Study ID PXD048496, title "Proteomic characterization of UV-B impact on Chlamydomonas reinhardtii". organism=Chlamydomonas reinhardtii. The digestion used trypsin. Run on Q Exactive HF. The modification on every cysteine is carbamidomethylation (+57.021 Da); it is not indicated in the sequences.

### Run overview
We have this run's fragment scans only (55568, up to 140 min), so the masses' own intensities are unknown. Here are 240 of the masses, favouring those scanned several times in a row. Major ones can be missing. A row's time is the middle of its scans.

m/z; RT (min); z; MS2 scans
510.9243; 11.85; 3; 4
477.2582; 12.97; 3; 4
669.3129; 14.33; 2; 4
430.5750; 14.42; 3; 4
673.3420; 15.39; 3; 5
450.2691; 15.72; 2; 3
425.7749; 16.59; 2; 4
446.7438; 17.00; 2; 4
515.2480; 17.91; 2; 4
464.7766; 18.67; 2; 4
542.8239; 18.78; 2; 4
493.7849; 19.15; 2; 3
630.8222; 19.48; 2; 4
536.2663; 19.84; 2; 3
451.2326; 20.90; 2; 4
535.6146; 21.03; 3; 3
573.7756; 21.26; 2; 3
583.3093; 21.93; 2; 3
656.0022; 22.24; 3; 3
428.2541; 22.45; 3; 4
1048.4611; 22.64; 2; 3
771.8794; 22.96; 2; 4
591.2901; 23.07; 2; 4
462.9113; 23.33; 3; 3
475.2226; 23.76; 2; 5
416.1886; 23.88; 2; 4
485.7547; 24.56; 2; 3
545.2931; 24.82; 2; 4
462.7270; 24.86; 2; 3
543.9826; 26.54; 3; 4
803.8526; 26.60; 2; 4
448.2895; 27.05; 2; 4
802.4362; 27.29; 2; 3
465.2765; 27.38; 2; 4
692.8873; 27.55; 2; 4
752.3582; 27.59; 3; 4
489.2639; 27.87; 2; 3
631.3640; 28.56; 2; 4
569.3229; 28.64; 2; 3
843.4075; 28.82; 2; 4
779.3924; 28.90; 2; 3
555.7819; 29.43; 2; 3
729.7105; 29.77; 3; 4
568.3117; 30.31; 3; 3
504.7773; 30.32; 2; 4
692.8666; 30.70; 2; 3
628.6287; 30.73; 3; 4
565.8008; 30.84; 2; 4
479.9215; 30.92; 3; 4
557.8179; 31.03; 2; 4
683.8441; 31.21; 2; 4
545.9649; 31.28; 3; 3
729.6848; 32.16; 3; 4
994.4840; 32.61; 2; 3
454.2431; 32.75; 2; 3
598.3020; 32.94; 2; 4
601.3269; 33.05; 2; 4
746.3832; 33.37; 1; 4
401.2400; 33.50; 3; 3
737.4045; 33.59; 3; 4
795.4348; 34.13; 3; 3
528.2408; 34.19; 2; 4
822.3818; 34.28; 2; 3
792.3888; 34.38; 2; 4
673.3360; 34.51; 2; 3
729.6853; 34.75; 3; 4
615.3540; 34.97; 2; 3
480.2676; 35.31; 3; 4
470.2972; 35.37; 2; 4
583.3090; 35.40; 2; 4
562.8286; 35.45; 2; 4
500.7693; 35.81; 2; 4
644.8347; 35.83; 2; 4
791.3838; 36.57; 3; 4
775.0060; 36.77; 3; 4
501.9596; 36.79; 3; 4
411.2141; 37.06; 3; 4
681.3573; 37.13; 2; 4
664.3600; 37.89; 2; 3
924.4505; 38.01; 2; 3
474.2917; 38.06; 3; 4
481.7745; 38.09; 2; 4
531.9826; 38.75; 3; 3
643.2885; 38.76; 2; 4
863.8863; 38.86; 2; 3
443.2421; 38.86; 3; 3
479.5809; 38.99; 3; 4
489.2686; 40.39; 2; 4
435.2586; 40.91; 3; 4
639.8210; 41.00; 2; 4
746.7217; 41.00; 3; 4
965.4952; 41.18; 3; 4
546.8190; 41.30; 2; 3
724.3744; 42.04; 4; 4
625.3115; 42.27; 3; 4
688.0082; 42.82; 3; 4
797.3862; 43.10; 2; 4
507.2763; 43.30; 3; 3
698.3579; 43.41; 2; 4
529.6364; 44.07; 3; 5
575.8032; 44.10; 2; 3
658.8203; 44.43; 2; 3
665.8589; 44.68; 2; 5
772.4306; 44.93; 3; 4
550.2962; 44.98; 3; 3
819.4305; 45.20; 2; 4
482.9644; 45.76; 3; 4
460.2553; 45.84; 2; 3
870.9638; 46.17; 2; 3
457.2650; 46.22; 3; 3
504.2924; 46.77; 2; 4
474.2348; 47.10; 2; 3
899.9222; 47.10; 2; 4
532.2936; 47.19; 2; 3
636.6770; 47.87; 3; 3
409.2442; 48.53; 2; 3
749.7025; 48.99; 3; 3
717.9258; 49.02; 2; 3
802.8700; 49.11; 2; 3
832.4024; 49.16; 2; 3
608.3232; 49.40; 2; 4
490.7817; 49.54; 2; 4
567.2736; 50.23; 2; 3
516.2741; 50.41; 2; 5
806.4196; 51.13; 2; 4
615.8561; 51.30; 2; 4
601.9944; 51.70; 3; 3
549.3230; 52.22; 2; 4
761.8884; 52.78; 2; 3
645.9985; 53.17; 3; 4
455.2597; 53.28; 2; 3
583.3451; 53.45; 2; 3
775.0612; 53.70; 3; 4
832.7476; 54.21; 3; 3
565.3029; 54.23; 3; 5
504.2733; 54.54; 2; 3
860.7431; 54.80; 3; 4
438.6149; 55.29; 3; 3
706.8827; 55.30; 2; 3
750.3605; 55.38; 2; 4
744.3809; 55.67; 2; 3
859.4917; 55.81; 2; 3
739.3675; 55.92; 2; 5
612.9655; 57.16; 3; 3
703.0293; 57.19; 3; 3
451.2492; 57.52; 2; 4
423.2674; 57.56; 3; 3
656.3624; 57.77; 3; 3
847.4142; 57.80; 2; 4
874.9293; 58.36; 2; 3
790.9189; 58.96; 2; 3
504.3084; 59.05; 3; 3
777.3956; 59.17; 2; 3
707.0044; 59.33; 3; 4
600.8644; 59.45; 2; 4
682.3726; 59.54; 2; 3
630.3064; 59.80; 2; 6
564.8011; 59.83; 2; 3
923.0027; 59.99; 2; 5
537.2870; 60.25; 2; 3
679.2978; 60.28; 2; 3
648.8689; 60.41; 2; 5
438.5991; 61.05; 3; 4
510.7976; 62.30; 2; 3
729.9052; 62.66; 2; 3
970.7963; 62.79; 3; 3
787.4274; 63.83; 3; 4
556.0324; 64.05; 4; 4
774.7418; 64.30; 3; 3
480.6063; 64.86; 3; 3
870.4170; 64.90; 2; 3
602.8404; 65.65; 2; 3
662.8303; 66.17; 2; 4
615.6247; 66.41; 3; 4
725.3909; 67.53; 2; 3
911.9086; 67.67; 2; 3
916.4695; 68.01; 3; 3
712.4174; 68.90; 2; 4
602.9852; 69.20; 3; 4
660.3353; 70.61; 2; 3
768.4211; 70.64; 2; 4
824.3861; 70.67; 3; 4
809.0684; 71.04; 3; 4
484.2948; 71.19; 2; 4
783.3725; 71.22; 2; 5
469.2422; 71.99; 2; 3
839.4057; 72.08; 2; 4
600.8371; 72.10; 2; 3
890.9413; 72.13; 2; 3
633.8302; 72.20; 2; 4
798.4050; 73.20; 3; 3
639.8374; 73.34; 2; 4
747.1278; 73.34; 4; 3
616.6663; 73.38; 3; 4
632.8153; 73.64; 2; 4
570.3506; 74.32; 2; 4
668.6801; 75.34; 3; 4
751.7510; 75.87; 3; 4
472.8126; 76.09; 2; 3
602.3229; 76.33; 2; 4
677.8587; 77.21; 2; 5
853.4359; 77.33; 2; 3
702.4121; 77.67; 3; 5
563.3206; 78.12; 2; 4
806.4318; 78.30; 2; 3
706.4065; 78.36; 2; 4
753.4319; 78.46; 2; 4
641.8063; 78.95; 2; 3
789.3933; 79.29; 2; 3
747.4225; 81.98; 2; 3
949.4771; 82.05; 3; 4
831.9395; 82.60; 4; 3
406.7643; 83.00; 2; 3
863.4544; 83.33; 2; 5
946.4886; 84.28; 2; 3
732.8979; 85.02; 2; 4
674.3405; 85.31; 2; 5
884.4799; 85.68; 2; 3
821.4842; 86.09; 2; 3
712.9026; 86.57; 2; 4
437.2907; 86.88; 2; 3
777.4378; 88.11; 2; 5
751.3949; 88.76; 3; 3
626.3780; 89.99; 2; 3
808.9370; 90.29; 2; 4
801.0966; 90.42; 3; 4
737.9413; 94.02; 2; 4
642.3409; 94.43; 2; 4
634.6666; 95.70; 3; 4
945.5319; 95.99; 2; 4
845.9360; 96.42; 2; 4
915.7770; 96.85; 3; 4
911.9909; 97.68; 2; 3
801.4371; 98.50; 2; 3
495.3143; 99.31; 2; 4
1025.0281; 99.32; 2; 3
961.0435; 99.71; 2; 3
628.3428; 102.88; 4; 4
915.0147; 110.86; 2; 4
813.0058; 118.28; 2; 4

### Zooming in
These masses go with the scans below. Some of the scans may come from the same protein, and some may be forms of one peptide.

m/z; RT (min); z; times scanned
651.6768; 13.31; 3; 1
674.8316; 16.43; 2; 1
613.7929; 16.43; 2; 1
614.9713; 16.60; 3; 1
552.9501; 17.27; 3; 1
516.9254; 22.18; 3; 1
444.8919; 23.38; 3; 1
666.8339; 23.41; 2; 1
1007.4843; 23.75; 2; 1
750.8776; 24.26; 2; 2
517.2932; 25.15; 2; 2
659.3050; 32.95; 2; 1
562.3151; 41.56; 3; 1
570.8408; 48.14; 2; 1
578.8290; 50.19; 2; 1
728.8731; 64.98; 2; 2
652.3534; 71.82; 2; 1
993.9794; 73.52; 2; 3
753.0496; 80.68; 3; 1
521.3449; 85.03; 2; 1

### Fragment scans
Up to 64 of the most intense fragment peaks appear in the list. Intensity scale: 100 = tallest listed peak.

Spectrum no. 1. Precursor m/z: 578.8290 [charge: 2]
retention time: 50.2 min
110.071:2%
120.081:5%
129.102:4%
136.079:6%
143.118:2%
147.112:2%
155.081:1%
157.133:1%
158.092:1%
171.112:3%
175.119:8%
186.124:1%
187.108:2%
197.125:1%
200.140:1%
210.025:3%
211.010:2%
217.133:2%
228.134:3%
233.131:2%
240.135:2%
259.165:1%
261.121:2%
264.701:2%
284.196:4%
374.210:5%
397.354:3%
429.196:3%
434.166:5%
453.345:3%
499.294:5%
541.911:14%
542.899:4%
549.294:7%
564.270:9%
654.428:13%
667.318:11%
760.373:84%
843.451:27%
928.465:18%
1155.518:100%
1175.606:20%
Top candidate: GLLLPLCQSR
Certainty: 85%
Explained peaks: 760.373 y6, 175.119 y1, 284.196 b3, 171.112 b2, 143.118 a2, 158.092 y1-17

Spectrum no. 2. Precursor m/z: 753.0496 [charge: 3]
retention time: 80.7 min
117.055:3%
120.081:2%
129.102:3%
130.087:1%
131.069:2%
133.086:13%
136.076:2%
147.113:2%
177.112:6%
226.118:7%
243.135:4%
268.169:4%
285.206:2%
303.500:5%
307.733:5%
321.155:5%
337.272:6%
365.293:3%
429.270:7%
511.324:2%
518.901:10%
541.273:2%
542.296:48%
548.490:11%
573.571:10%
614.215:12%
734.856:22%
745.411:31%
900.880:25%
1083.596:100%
Top candidate: ELAGCDNITISPQLLDELQK
Certainty: 60%
Explained peaks: 745.411 y6, 226.118 PQ internal, 243.135 b2, 129.102 y1-18, 147.113 y1, 130.087 y1-17

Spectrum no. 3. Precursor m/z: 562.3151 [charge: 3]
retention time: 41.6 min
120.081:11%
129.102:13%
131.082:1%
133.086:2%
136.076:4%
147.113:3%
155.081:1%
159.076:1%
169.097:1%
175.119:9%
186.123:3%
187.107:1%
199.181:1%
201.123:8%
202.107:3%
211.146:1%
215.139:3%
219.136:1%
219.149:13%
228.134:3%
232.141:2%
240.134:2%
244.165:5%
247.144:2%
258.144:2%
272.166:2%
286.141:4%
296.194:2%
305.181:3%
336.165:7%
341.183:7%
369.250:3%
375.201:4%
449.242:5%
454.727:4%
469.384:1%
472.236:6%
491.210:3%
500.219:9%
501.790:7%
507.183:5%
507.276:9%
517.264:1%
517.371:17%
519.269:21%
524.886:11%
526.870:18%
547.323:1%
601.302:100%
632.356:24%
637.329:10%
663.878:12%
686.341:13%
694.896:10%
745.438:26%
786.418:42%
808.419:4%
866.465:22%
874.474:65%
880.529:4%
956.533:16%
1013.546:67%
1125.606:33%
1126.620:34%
Top candidate: SLSASILGGLGKPGSAGGR
Certainty: 99%
Explained peaks: 601.302 y7, 1013.546 y12, 786.418 y9, 1126.620 y13, 956.533 b11, 663.878 y15^2, 507.276 y12^2, 175.119 y1, 201.123 b2, 341.183 b4-18, 186.123 GK internal, 228.134 LGG internal, 232.141 y2, 155.081 PG internal, 159.076 SA internal, 131.082 SA-28 internal

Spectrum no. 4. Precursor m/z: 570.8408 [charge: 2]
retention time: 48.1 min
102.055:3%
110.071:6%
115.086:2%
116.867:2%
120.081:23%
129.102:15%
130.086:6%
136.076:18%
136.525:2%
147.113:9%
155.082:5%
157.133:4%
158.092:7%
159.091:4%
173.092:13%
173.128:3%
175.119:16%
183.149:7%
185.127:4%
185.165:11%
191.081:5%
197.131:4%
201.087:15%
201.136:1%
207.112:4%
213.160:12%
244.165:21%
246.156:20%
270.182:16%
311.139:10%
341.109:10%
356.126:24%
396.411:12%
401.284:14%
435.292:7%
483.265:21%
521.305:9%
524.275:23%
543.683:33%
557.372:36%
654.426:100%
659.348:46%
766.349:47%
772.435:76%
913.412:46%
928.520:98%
Top candidate: VLGVLGQLDAR
Certainty: 99%
Explained peaks: 928.520 y9, 772.435 y7, 659.348 y6, 246.156 y2, 270.182 b3, 175.119 y1, 213.160 b2, 185.165 a2, 521.305 y10^2, 158.092 y1-17

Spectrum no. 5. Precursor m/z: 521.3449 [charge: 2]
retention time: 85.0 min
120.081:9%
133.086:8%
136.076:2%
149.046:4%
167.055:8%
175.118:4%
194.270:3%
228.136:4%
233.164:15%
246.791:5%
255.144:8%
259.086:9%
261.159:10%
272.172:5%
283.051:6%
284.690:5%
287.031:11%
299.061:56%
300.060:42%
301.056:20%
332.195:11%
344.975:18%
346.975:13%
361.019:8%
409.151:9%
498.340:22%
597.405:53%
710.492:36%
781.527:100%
Top candidate: FLALVLLPR
Certainty: 99%
Explained peaks: 781.527 y7, 597.405 y5, 710.492 y6, 498.340 y4, 233.164 a2, 332.195 b3, 261.159 b2, 120.081 imm. F, 255.144 y2-17, 272.172 y2, 175.118 y1

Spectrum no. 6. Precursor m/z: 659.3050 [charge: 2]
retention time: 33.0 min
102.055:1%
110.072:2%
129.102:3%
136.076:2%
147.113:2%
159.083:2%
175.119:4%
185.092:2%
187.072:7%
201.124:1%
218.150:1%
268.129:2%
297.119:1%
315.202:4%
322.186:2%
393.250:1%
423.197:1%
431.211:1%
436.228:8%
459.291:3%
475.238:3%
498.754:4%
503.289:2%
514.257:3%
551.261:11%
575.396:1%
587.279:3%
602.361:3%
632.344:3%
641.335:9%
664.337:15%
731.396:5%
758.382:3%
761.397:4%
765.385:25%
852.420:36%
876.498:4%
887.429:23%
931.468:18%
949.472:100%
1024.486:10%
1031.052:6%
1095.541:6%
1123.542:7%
Top candidate: [-17.0265]-QAGEPSTLDNFR
Certainty: 99%
Explained peaks: 949.472 y8, 852.420 y7, 765.385 y6, 931.468 y8-18, 664.337 y5, 551.261 y4, 436.228 y3, 187.072 GE internal, 175.119 y1, 475.238 y8^2, 185.092 PS internal, 322.186 y2, 102.055 imm. E

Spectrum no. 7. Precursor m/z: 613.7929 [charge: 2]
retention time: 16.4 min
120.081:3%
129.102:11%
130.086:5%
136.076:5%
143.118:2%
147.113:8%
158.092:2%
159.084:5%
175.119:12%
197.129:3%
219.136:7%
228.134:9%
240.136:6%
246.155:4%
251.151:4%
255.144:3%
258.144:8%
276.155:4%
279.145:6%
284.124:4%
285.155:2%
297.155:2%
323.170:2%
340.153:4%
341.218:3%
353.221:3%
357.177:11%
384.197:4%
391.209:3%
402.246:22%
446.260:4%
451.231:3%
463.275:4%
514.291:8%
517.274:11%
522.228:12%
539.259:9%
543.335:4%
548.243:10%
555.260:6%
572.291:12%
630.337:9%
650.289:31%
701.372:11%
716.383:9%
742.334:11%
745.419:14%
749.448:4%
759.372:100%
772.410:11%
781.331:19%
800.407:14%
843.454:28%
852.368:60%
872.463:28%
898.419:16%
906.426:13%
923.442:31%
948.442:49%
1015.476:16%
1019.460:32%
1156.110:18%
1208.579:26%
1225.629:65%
Top candidate: [+27.9949]-LHGADQMAVEK
Certainty: 85%
Explained peaks: 852.368 b8, 948.442 y9, 650.289 b6, 781.331 b7, 522.228 b5, 129.102 y1-18, 147.113 y1, 258.144 y2-18, 279.145 b2, 130.086 y1-17, 446.260 y4, 251.151 a2, 276.155 y2

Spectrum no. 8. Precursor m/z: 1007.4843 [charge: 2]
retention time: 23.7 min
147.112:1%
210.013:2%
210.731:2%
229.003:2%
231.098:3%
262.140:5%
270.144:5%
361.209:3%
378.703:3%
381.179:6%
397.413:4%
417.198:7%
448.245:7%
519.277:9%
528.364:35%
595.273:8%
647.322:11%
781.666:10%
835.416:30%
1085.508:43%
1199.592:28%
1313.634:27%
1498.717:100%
Top candidate: VSTEVDANLSYSTQASVDK
Certainty: 99%
Explained peaks: 1498.717 y14, 1085.508 y10, 835.416 y8, 519.277 y5, 417.198 b4, 448.245 y4, 270.144 b3-18, 262.140 y2, 361.209 y3, 231.098 TE internal, 147.112 y1

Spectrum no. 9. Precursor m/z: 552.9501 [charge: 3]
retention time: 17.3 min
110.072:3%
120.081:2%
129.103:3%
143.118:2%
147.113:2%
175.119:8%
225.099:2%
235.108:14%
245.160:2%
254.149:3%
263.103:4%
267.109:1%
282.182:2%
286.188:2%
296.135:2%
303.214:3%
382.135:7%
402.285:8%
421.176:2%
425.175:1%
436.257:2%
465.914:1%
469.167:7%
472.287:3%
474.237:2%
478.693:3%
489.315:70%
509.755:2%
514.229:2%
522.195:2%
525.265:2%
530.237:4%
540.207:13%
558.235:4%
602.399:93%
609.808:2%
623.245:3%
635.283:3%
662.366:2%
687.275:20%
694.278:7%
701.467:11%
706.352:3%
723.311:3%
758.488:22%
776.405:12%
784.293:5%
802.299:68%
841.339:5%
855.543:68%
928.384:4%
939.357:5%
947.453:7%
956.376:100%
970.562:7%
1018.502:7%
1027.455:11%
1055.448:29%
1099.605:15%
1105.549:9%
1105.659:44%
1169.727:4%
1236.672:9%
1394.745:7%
Top candidate: DFASHEDPGVLSVKR
Certainty: 99%
Explained peaks: 956.376 b9, 602.399 y5, 489.315 y4, 802.299 b7, 855.543 y8, 1055.448 b10, 758.488 y7, 687.275 b6, 1099.605 y10, 235.108 a2, 701.467 y6, 1027.455 a10, 1236.672 y11, 402.285 y3, 175.119 y1, 1394.745 y13, 970.562 y9, 469.167 SHED internal, 382.135 HED internal, 784.293 b7-18, 530.237 a5, 928.384 a9, 263.103 b2, 558.235 b5, 303.214 y2, 254.149 PGV internal, 472.287 y4-17, 110.072 imm. H, 478.693 b9^2, 120.081 imm. F, 286.188 y2-17, 296.135 ASH internal, 225.099 SH internal, 245.160 y4^2, 421.176 b4, 267.109 HE internal, 425.175 ASHE internal

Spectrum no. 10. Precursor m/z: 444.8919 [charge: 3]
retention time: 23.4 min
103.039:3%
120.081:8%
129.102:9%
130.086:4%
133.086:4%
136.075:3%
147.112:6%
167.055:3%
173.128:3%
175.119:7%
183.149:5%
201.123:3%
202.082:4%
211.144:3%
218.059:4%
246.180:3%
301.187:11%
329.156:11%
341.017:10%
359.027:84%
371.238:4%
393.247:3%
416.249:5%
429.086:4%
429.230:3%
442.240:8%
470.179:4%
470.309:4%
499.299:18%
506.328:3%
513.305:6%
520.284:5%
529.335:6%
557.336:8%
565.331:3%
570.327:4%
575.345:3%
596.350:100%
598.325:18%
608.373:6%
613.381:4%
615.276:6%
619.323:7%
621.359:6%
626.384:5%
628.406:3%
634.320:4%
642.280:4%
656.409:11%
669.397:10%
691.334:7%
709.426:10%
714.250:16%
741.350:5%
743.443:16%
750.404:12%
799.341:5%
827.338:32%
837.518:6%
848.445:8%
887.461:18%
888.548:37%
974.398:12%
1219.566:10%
Top candidate: LSNMHEDLFVK
Certainty: 99%
Explained peaks: 827.338 b7, 887.461 y7, 750.404 y6, 1219.566 y10, 129.102 y1-18, 120.081 imm. F, 621.359 y5, 147.112 y1, 799.341 a7, 130.086 y1-17, 201.123 b2, 246.180 y2, 506.328 y4, 173.128 a2, 393.247 y3

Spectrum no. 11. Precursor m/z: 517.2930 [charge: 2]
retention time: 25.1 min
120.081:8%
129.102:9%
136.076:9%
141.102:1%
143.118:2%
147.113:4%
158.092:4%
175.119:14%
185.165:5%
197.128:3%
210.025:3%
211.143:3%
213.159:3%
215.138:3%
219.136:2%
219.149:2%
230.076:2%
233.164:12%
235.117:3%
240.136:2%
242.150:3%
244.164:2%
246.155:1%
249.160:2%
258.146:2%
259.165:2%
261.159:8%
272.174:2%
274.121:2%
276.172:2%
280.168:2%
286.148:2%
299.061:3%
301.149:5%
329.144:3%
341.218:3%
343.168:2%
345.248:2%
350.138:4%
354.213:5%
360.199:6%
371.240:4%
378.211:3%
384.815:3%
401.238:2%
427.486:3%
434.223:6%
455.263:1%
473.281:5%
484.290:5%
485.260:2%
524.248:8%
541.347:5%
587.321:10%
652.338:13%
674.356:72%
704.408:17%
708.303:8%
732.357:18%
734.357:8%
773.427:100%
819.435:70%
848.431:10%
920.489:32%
Top candidate: LFVSNLNAR
Certainty: 99%
Explained peaks: 773.427 y7, 674.356 y6, 920.489 y8, 175.119 y1, 233.164 a2, 587.321 y5, 120.081 imm. F, 261.159 b2, 360.199 y3, 301.149 VSN internal, 473.281 y4, 158.092 y1-17, 378.211 y7-18^2, 343.168 y3-17, 246.155 y2

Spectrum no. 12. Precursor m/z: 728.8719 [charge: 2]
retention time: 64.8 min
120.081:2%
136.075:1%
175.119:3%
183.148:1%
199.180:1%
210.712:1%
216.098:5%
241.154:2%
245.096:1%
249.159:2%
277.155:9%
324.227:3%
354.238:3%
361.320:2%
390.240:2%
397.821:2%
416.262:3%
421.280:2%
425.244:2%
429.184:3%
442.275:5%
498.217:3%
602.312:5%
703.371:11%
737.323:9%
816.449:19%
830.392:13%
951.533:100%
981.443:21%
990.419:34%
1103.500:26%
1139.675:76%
Top candidate: no confident match

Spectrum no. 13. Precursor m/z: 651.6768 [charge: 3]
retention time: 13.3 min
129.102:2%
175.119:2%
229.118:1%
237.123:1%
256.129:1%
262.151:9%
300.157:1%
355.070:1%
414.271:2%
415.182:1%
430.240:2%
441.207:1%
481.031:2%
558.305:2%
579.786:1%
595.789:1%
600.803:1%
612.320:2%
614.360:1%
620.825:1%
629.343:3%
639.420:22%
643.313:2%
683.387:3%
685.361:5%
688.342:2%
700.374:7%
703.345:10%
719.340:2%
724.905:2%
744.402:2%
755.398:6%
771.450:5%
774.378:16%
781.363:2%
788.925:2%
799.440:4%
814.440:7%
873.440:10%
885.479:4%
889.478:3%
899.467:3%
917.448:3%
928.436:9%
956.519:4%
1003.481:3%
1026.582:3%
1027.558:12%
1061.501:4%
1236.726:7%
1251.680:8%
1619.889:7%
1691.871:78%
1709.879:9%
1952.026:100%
Top candidate: SRAEVAAIARPEPVEDSR
Certainty: 90%
Explained peaks: 1691.871 b16, 262.151 y2, 1709.879 y16, 928.436 y8, 1251.680 b12, 755.398 y14^2, 685.361 b7, 788.925 b15^2, 175.119 y1, 300.157 AEV internal

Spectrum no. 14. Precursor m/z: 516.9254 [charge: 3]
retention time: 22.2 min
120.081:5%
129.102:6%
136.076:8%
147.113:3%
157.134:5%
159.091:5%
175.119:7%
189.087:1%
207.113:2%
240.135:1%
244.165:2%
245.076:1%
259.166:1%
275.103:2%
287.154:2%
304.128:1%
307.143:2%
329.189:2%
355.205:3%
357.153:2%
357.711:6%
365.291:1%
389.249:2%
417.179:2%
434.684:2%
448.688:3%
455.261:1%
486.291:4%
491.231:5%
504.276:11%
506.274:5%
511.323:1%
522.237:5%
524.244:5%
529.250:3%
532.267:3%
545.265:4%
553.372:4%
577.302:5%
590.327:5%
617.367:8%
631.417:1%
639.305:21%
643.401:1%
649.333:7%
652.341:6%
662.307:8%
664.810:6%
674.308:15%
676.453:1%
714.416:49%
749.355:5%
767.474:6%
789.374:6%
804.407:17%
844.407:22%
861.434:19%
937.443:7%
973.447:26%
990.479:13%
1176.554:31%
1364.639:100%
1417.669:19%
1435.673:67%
Top candidate: LASTWEGIEACRR
Certainty: 99%
Explained peaks: 1364.639 y11, 1435.673 y12, 1176.554 y9, 973.447 y8-17, 844.407 y7-17, 639.305 y10^2, 861.434 y7, 1417.669 y12-18, 804.407 y6, 674.308 y5-17, 990.479 y8, 175.119 y1, 157.134 a2, 159.091 imm. W, 545.265 y4-17, 417.179 TWE internal, 244.165 a3, 189.087 ST internal

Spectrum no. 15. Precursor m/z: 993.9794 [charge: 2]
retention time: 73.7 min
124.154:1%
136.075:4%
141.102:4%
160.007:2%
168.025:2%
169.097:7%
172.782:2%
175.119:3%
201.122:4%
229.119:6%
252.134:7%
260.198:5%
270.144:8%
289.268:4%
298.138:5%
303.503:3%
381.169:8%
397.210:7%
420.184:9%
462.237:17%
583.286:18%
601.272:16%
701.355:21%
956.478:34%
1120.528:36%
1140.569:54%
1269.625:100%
Top candidate: VEPATGYEFPAELCYLK
Certainty: 90%
Explained peaks: 1269.625 y10, 1140.569 y9, 583.286 y4, 270.144 PAT internal, 169.097 PA internal, 397.210 b4, 252.134 PAT-18 internal, 229.119 b2, 298.138 EPA internal, 260.198 y2, 136.075 imm. Y, 141.102 PA-28 internal, 201.122 a2

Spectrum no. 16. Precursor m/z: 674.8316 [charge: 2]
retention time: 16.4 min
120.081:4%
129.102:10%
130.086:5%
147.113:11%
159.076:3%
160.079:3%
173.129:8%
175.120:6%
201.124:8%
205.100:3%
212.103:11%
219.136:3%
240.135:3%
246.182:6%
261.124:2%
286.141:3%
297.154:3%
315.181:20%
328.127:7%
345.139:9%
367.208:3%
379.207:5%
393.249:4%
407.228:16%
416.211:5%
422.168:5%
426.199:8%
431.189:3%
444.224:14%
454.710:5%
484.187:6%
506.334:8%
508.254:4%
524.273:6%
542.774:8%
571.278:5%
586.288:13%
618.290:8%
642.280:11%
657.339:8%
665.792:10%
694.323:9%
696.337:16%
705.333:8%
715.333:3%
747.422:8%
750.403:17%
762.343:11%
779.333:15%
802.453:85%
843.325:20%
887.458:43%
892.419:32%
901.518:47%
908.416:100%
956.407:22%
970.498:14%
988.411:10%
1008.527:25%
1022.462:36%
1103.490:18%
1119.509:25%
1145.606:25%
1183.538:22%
Against scan 10, the neutral mass is about 15.99 Da heavier. The peaks in common include that scan's b2, y1, y2, y3, y4, y6 and y7. Shifted by that mass: that scan's b7 to 843.325.
Top candidate: LSNM[+15.9949]HEDLFVK
Certainty: 99%
Explained peaks: 887.458 y7, 892.419 b8-64, 956.407 b8, 843.325 b7, 1103.490 b9, 750.403 y6, 779.333 b7-64, 970.498 y8-64, 586.288 y10-64^2, 147.113 y1, 129.102 y1-18, 173.129 a2, 506.334 y4, 618.290 y10^2, 201.124 b2, 246.182 y2, 130.086 y1-17, 422.168 b7^2, 120.081 imm. F, 393.249 y3, 297.154 b3-18

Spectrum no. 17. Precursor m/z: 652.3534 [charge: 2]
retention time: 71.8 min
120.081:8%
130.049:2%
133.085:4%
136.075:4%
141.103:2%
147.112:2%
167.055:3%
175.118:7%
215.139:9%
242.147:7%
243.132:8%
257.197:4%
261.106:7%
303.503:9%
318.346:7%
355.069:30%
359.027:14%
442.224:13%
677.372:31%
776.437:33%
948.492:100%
Top candidate: ELIGDVFNQLR
Certainty: 99%
Explained peaks: 948.492 y8, 776.437 y6, 677.372 y5, 215.139 a2, 120.081 imm. F, 243.132 b2, 242.147 QL internal, 175.118 y1

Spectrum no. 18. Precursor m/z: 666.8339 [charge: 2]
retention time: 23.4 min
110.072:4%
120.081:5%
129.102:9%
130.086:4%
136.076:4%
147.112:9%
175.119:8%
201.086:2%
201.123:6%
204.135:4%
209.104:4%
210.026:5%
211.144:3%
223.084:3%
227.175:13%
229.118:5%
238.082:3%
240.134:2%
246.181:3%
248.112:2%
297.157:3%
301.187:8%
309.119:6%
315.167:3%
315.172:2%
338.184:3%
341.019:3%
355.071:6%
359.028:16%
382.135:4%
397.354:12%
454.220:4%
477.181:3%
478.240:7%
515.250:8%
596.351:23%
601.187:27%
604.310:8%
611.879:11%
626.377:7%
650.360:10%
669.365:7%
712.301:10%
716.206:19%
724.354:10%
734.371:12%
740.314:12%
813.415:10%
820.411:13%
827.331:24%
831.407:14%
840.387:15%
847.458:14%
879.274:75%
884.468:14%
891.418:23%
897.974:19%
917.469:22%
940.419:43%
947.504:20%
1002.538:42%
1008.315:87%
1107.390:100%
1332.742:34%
The same neutral mass as scan 10, in a different charge state and at about the same time. Recurring here: scan 10's b2, b7, y1 and y2.
Top candidate: LSNMHEDLFVK
Certainty: 90%
Explained peaks: 940.419 b8, 827.331 b7, 712.301 b6, 129.102 y1-18, 147.112 y1, 201.123 b2, 120.081 imm. F, 110.072 imm. H, 130.086 y1-17, 297.157 b3-18, 246.181 y2, 315.167 b3

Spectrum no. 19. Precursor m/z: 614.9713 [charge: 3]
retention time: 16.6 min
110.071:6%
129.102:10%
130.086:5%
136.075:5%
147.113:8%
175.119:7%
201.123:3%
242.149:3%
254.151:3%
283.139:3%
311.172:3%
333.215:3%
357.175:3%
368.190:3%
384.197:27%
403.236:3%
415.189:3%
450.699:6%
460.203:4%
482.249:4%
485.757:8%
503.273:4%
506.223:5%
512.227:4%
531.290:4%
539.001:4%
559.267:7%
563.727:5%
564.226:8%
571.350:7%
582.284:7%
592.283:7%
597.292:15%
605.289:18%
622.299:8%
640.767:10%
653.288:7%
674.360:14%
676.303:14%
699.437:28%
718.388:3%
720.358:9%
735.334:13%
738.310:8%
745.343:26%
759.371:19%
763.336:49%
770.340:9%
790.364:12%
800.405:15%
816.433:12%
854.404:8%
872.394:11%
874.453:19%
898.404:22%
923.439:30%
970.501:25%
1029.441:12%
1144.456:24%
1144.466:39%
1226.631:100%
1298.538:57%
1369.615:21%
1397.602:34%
Top candidate: EGRDFASHEDPGVLSVK
Certainty: 99%
Explained peaks: 1298.538 b12, 763.336 b7, 1144.466 b10, 1397.602 b13, 699.437 y7, 1369.615 a13, 676.303 b6, 1029.441 b9, 790.364 b15-18^2, 129.102 y1-18, 640.767 b12-18^2, 564.226 b10-17^2, 147.113 y1, 110.071 imm. H, 450.699 b8^2, 506.223 b9-18^2, 563.727 b10-18^2, 130.086 y1-17, 333.215 y3, 254.151 PGV internal

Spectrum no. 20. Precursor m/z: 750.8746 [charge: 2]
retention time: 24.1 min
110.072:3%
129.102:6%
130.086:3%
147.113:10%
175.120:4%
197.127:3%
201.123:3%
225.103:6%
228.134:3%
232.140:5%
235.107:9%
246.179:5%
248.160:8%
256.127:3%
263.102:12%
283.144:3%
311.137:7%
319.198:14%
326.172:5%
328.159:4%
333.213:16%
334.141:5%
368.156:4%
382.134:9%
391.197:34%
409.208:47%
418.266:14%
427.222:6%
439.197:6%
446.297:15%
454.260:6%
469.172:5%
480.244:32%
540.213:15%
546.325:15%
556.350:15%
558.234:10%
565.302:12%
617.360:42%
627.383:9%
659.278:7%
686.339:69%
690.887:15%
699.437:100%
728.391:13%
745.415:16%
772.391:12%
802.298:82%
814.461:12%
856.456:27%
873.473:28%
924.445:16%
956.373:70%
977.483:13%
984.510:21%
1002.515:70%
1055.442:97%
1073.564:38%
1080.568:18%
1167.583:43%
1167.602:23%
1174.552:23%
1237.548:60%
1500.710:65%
Compared with scan 9, this peptide measures about 156.09 Da lighter. Shared peaks include that scan's b2, b5, b7, b9 and b10. Moved by the same mass: scan 9's y4 to 333.213 (y3 here), y5 to 446.297 (y4 here), y8 to 699.437 (y7 here), y9 to 814.461 (y8 here), y11 to 1080.568 (y10 here).
Top candidate: DFASHEDPGVLSVK
Certainty: 90%
Explained peaks: 699.437 y7, 1055.442 b10, 802.298 b7, 956.373 b9, 1237.548 b12-18, 1167.602 y11, 1080.568 y10, 333.213 y3, 446.297 y4, 263.102 b2, 814.461 y8, 147.113 y1, 558.234 b5, 235.107 a2, 382.134 HED internal, 129.102 y1-18, 246.179 y2, 334.141 b3, 130.086 y1-17, 110.072 imm. H, 201.123 LS internal

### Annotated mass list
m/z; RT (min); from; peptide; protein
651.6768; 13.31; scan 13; SRAEVAAIARPEPVEDSR; Uncharacterized protein (A0A2K3CZ18)
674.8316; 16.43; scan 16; LSNM[+15.9949]HEDLFVK; Transaldolase (A8HQP0)
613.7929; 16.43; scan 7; [+27.9949]-LHGADQMAVEK; Transaldolase (A8HQP0)
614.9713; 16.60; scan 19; EGRDFASHEDPGVLSVK; Transaldolase (A8HQP0)
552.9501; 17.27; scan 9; DFASHEDPGVLSVKR; Transaldolase (A8HQP0)
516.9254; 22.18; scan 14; LASTWEGIEACRR; Transaldolase (A8HQP0)
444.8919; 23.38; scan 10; LSNMHEDLFVK; Transaldolase (A8HQP0)
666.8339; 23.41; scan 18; LSNMHEDLFVK; Transaldolase (A8HQP0)
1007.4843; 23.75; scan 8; VSTEVDANLSYSTQASVDK; Transaldolase (A8HQP0)
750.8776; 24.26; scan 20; DFASHEDPGVLSVK; Transaldolase (A8HQP0)
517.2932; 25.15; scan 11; LFVSNLNAR; Bystin (A0A2K3E8G9)
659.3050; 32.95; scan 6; [-17.0265]-QAGEPSTLDNFR; Chalcone-flavonone isomerase family protein (A0A2K3E5A4)
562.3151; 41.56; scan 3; SLSASILGGLGKPGSAGGR; Chalcone-flavonone isomerase family protein (A0A2K3E5A4)
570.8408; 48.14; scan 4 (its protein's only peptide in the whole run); VLGVLGQLDAR; type I protein arginine methyltransferase (A0A2K3E4A6) (rests on one peptide)
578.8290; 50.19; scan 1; GLLLPLCQSR; Bystin (A0A2K3E8G9)
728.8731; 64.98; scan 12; unknown; -
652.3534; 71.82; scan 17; ELIGDVFNQLR; 5'-nucleotidase (A0A2K3CZW1)
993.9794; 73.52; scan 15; VEPATGYEFPAELCYLK; Chalcone-flavonone isomerase family protein (A0A2K3E5A4)
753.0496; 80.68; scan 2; ELAGCDNITISPQLLDELQK (uncertain); Transaldolase (A8HQP0), if the peptide is right
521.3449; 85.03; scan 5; FLALVLLPR; Bystin (A0A2K3E8G9)

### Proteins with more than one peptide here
- Scans 1, 5 and 11: 3 peptides of Bystin (CHLRE_01g063267v5, A0A2K3E8G9). These scans cover residues 280-288, 293-301 and 333-342 of its 540 residues.
- Scans 3, 6 and 15: 3 peptides of Chalcone-flavonone isomerase family protein (CHLRE_01g007600v5, A0A2K3E5A4). These scans cover residues 43-78 and 176-187 of its 260 residues.
- Scans 7, 8, 9, 10, 14, 16, 18, 19 and 20: 7 peptides of Transaldolase (CHLRE_01g032650v5, A8HQP0). These scans cover residues 149-167, 189-201, 246-263 and 330-351 of its 382 residues. Scan 2 may belong here too.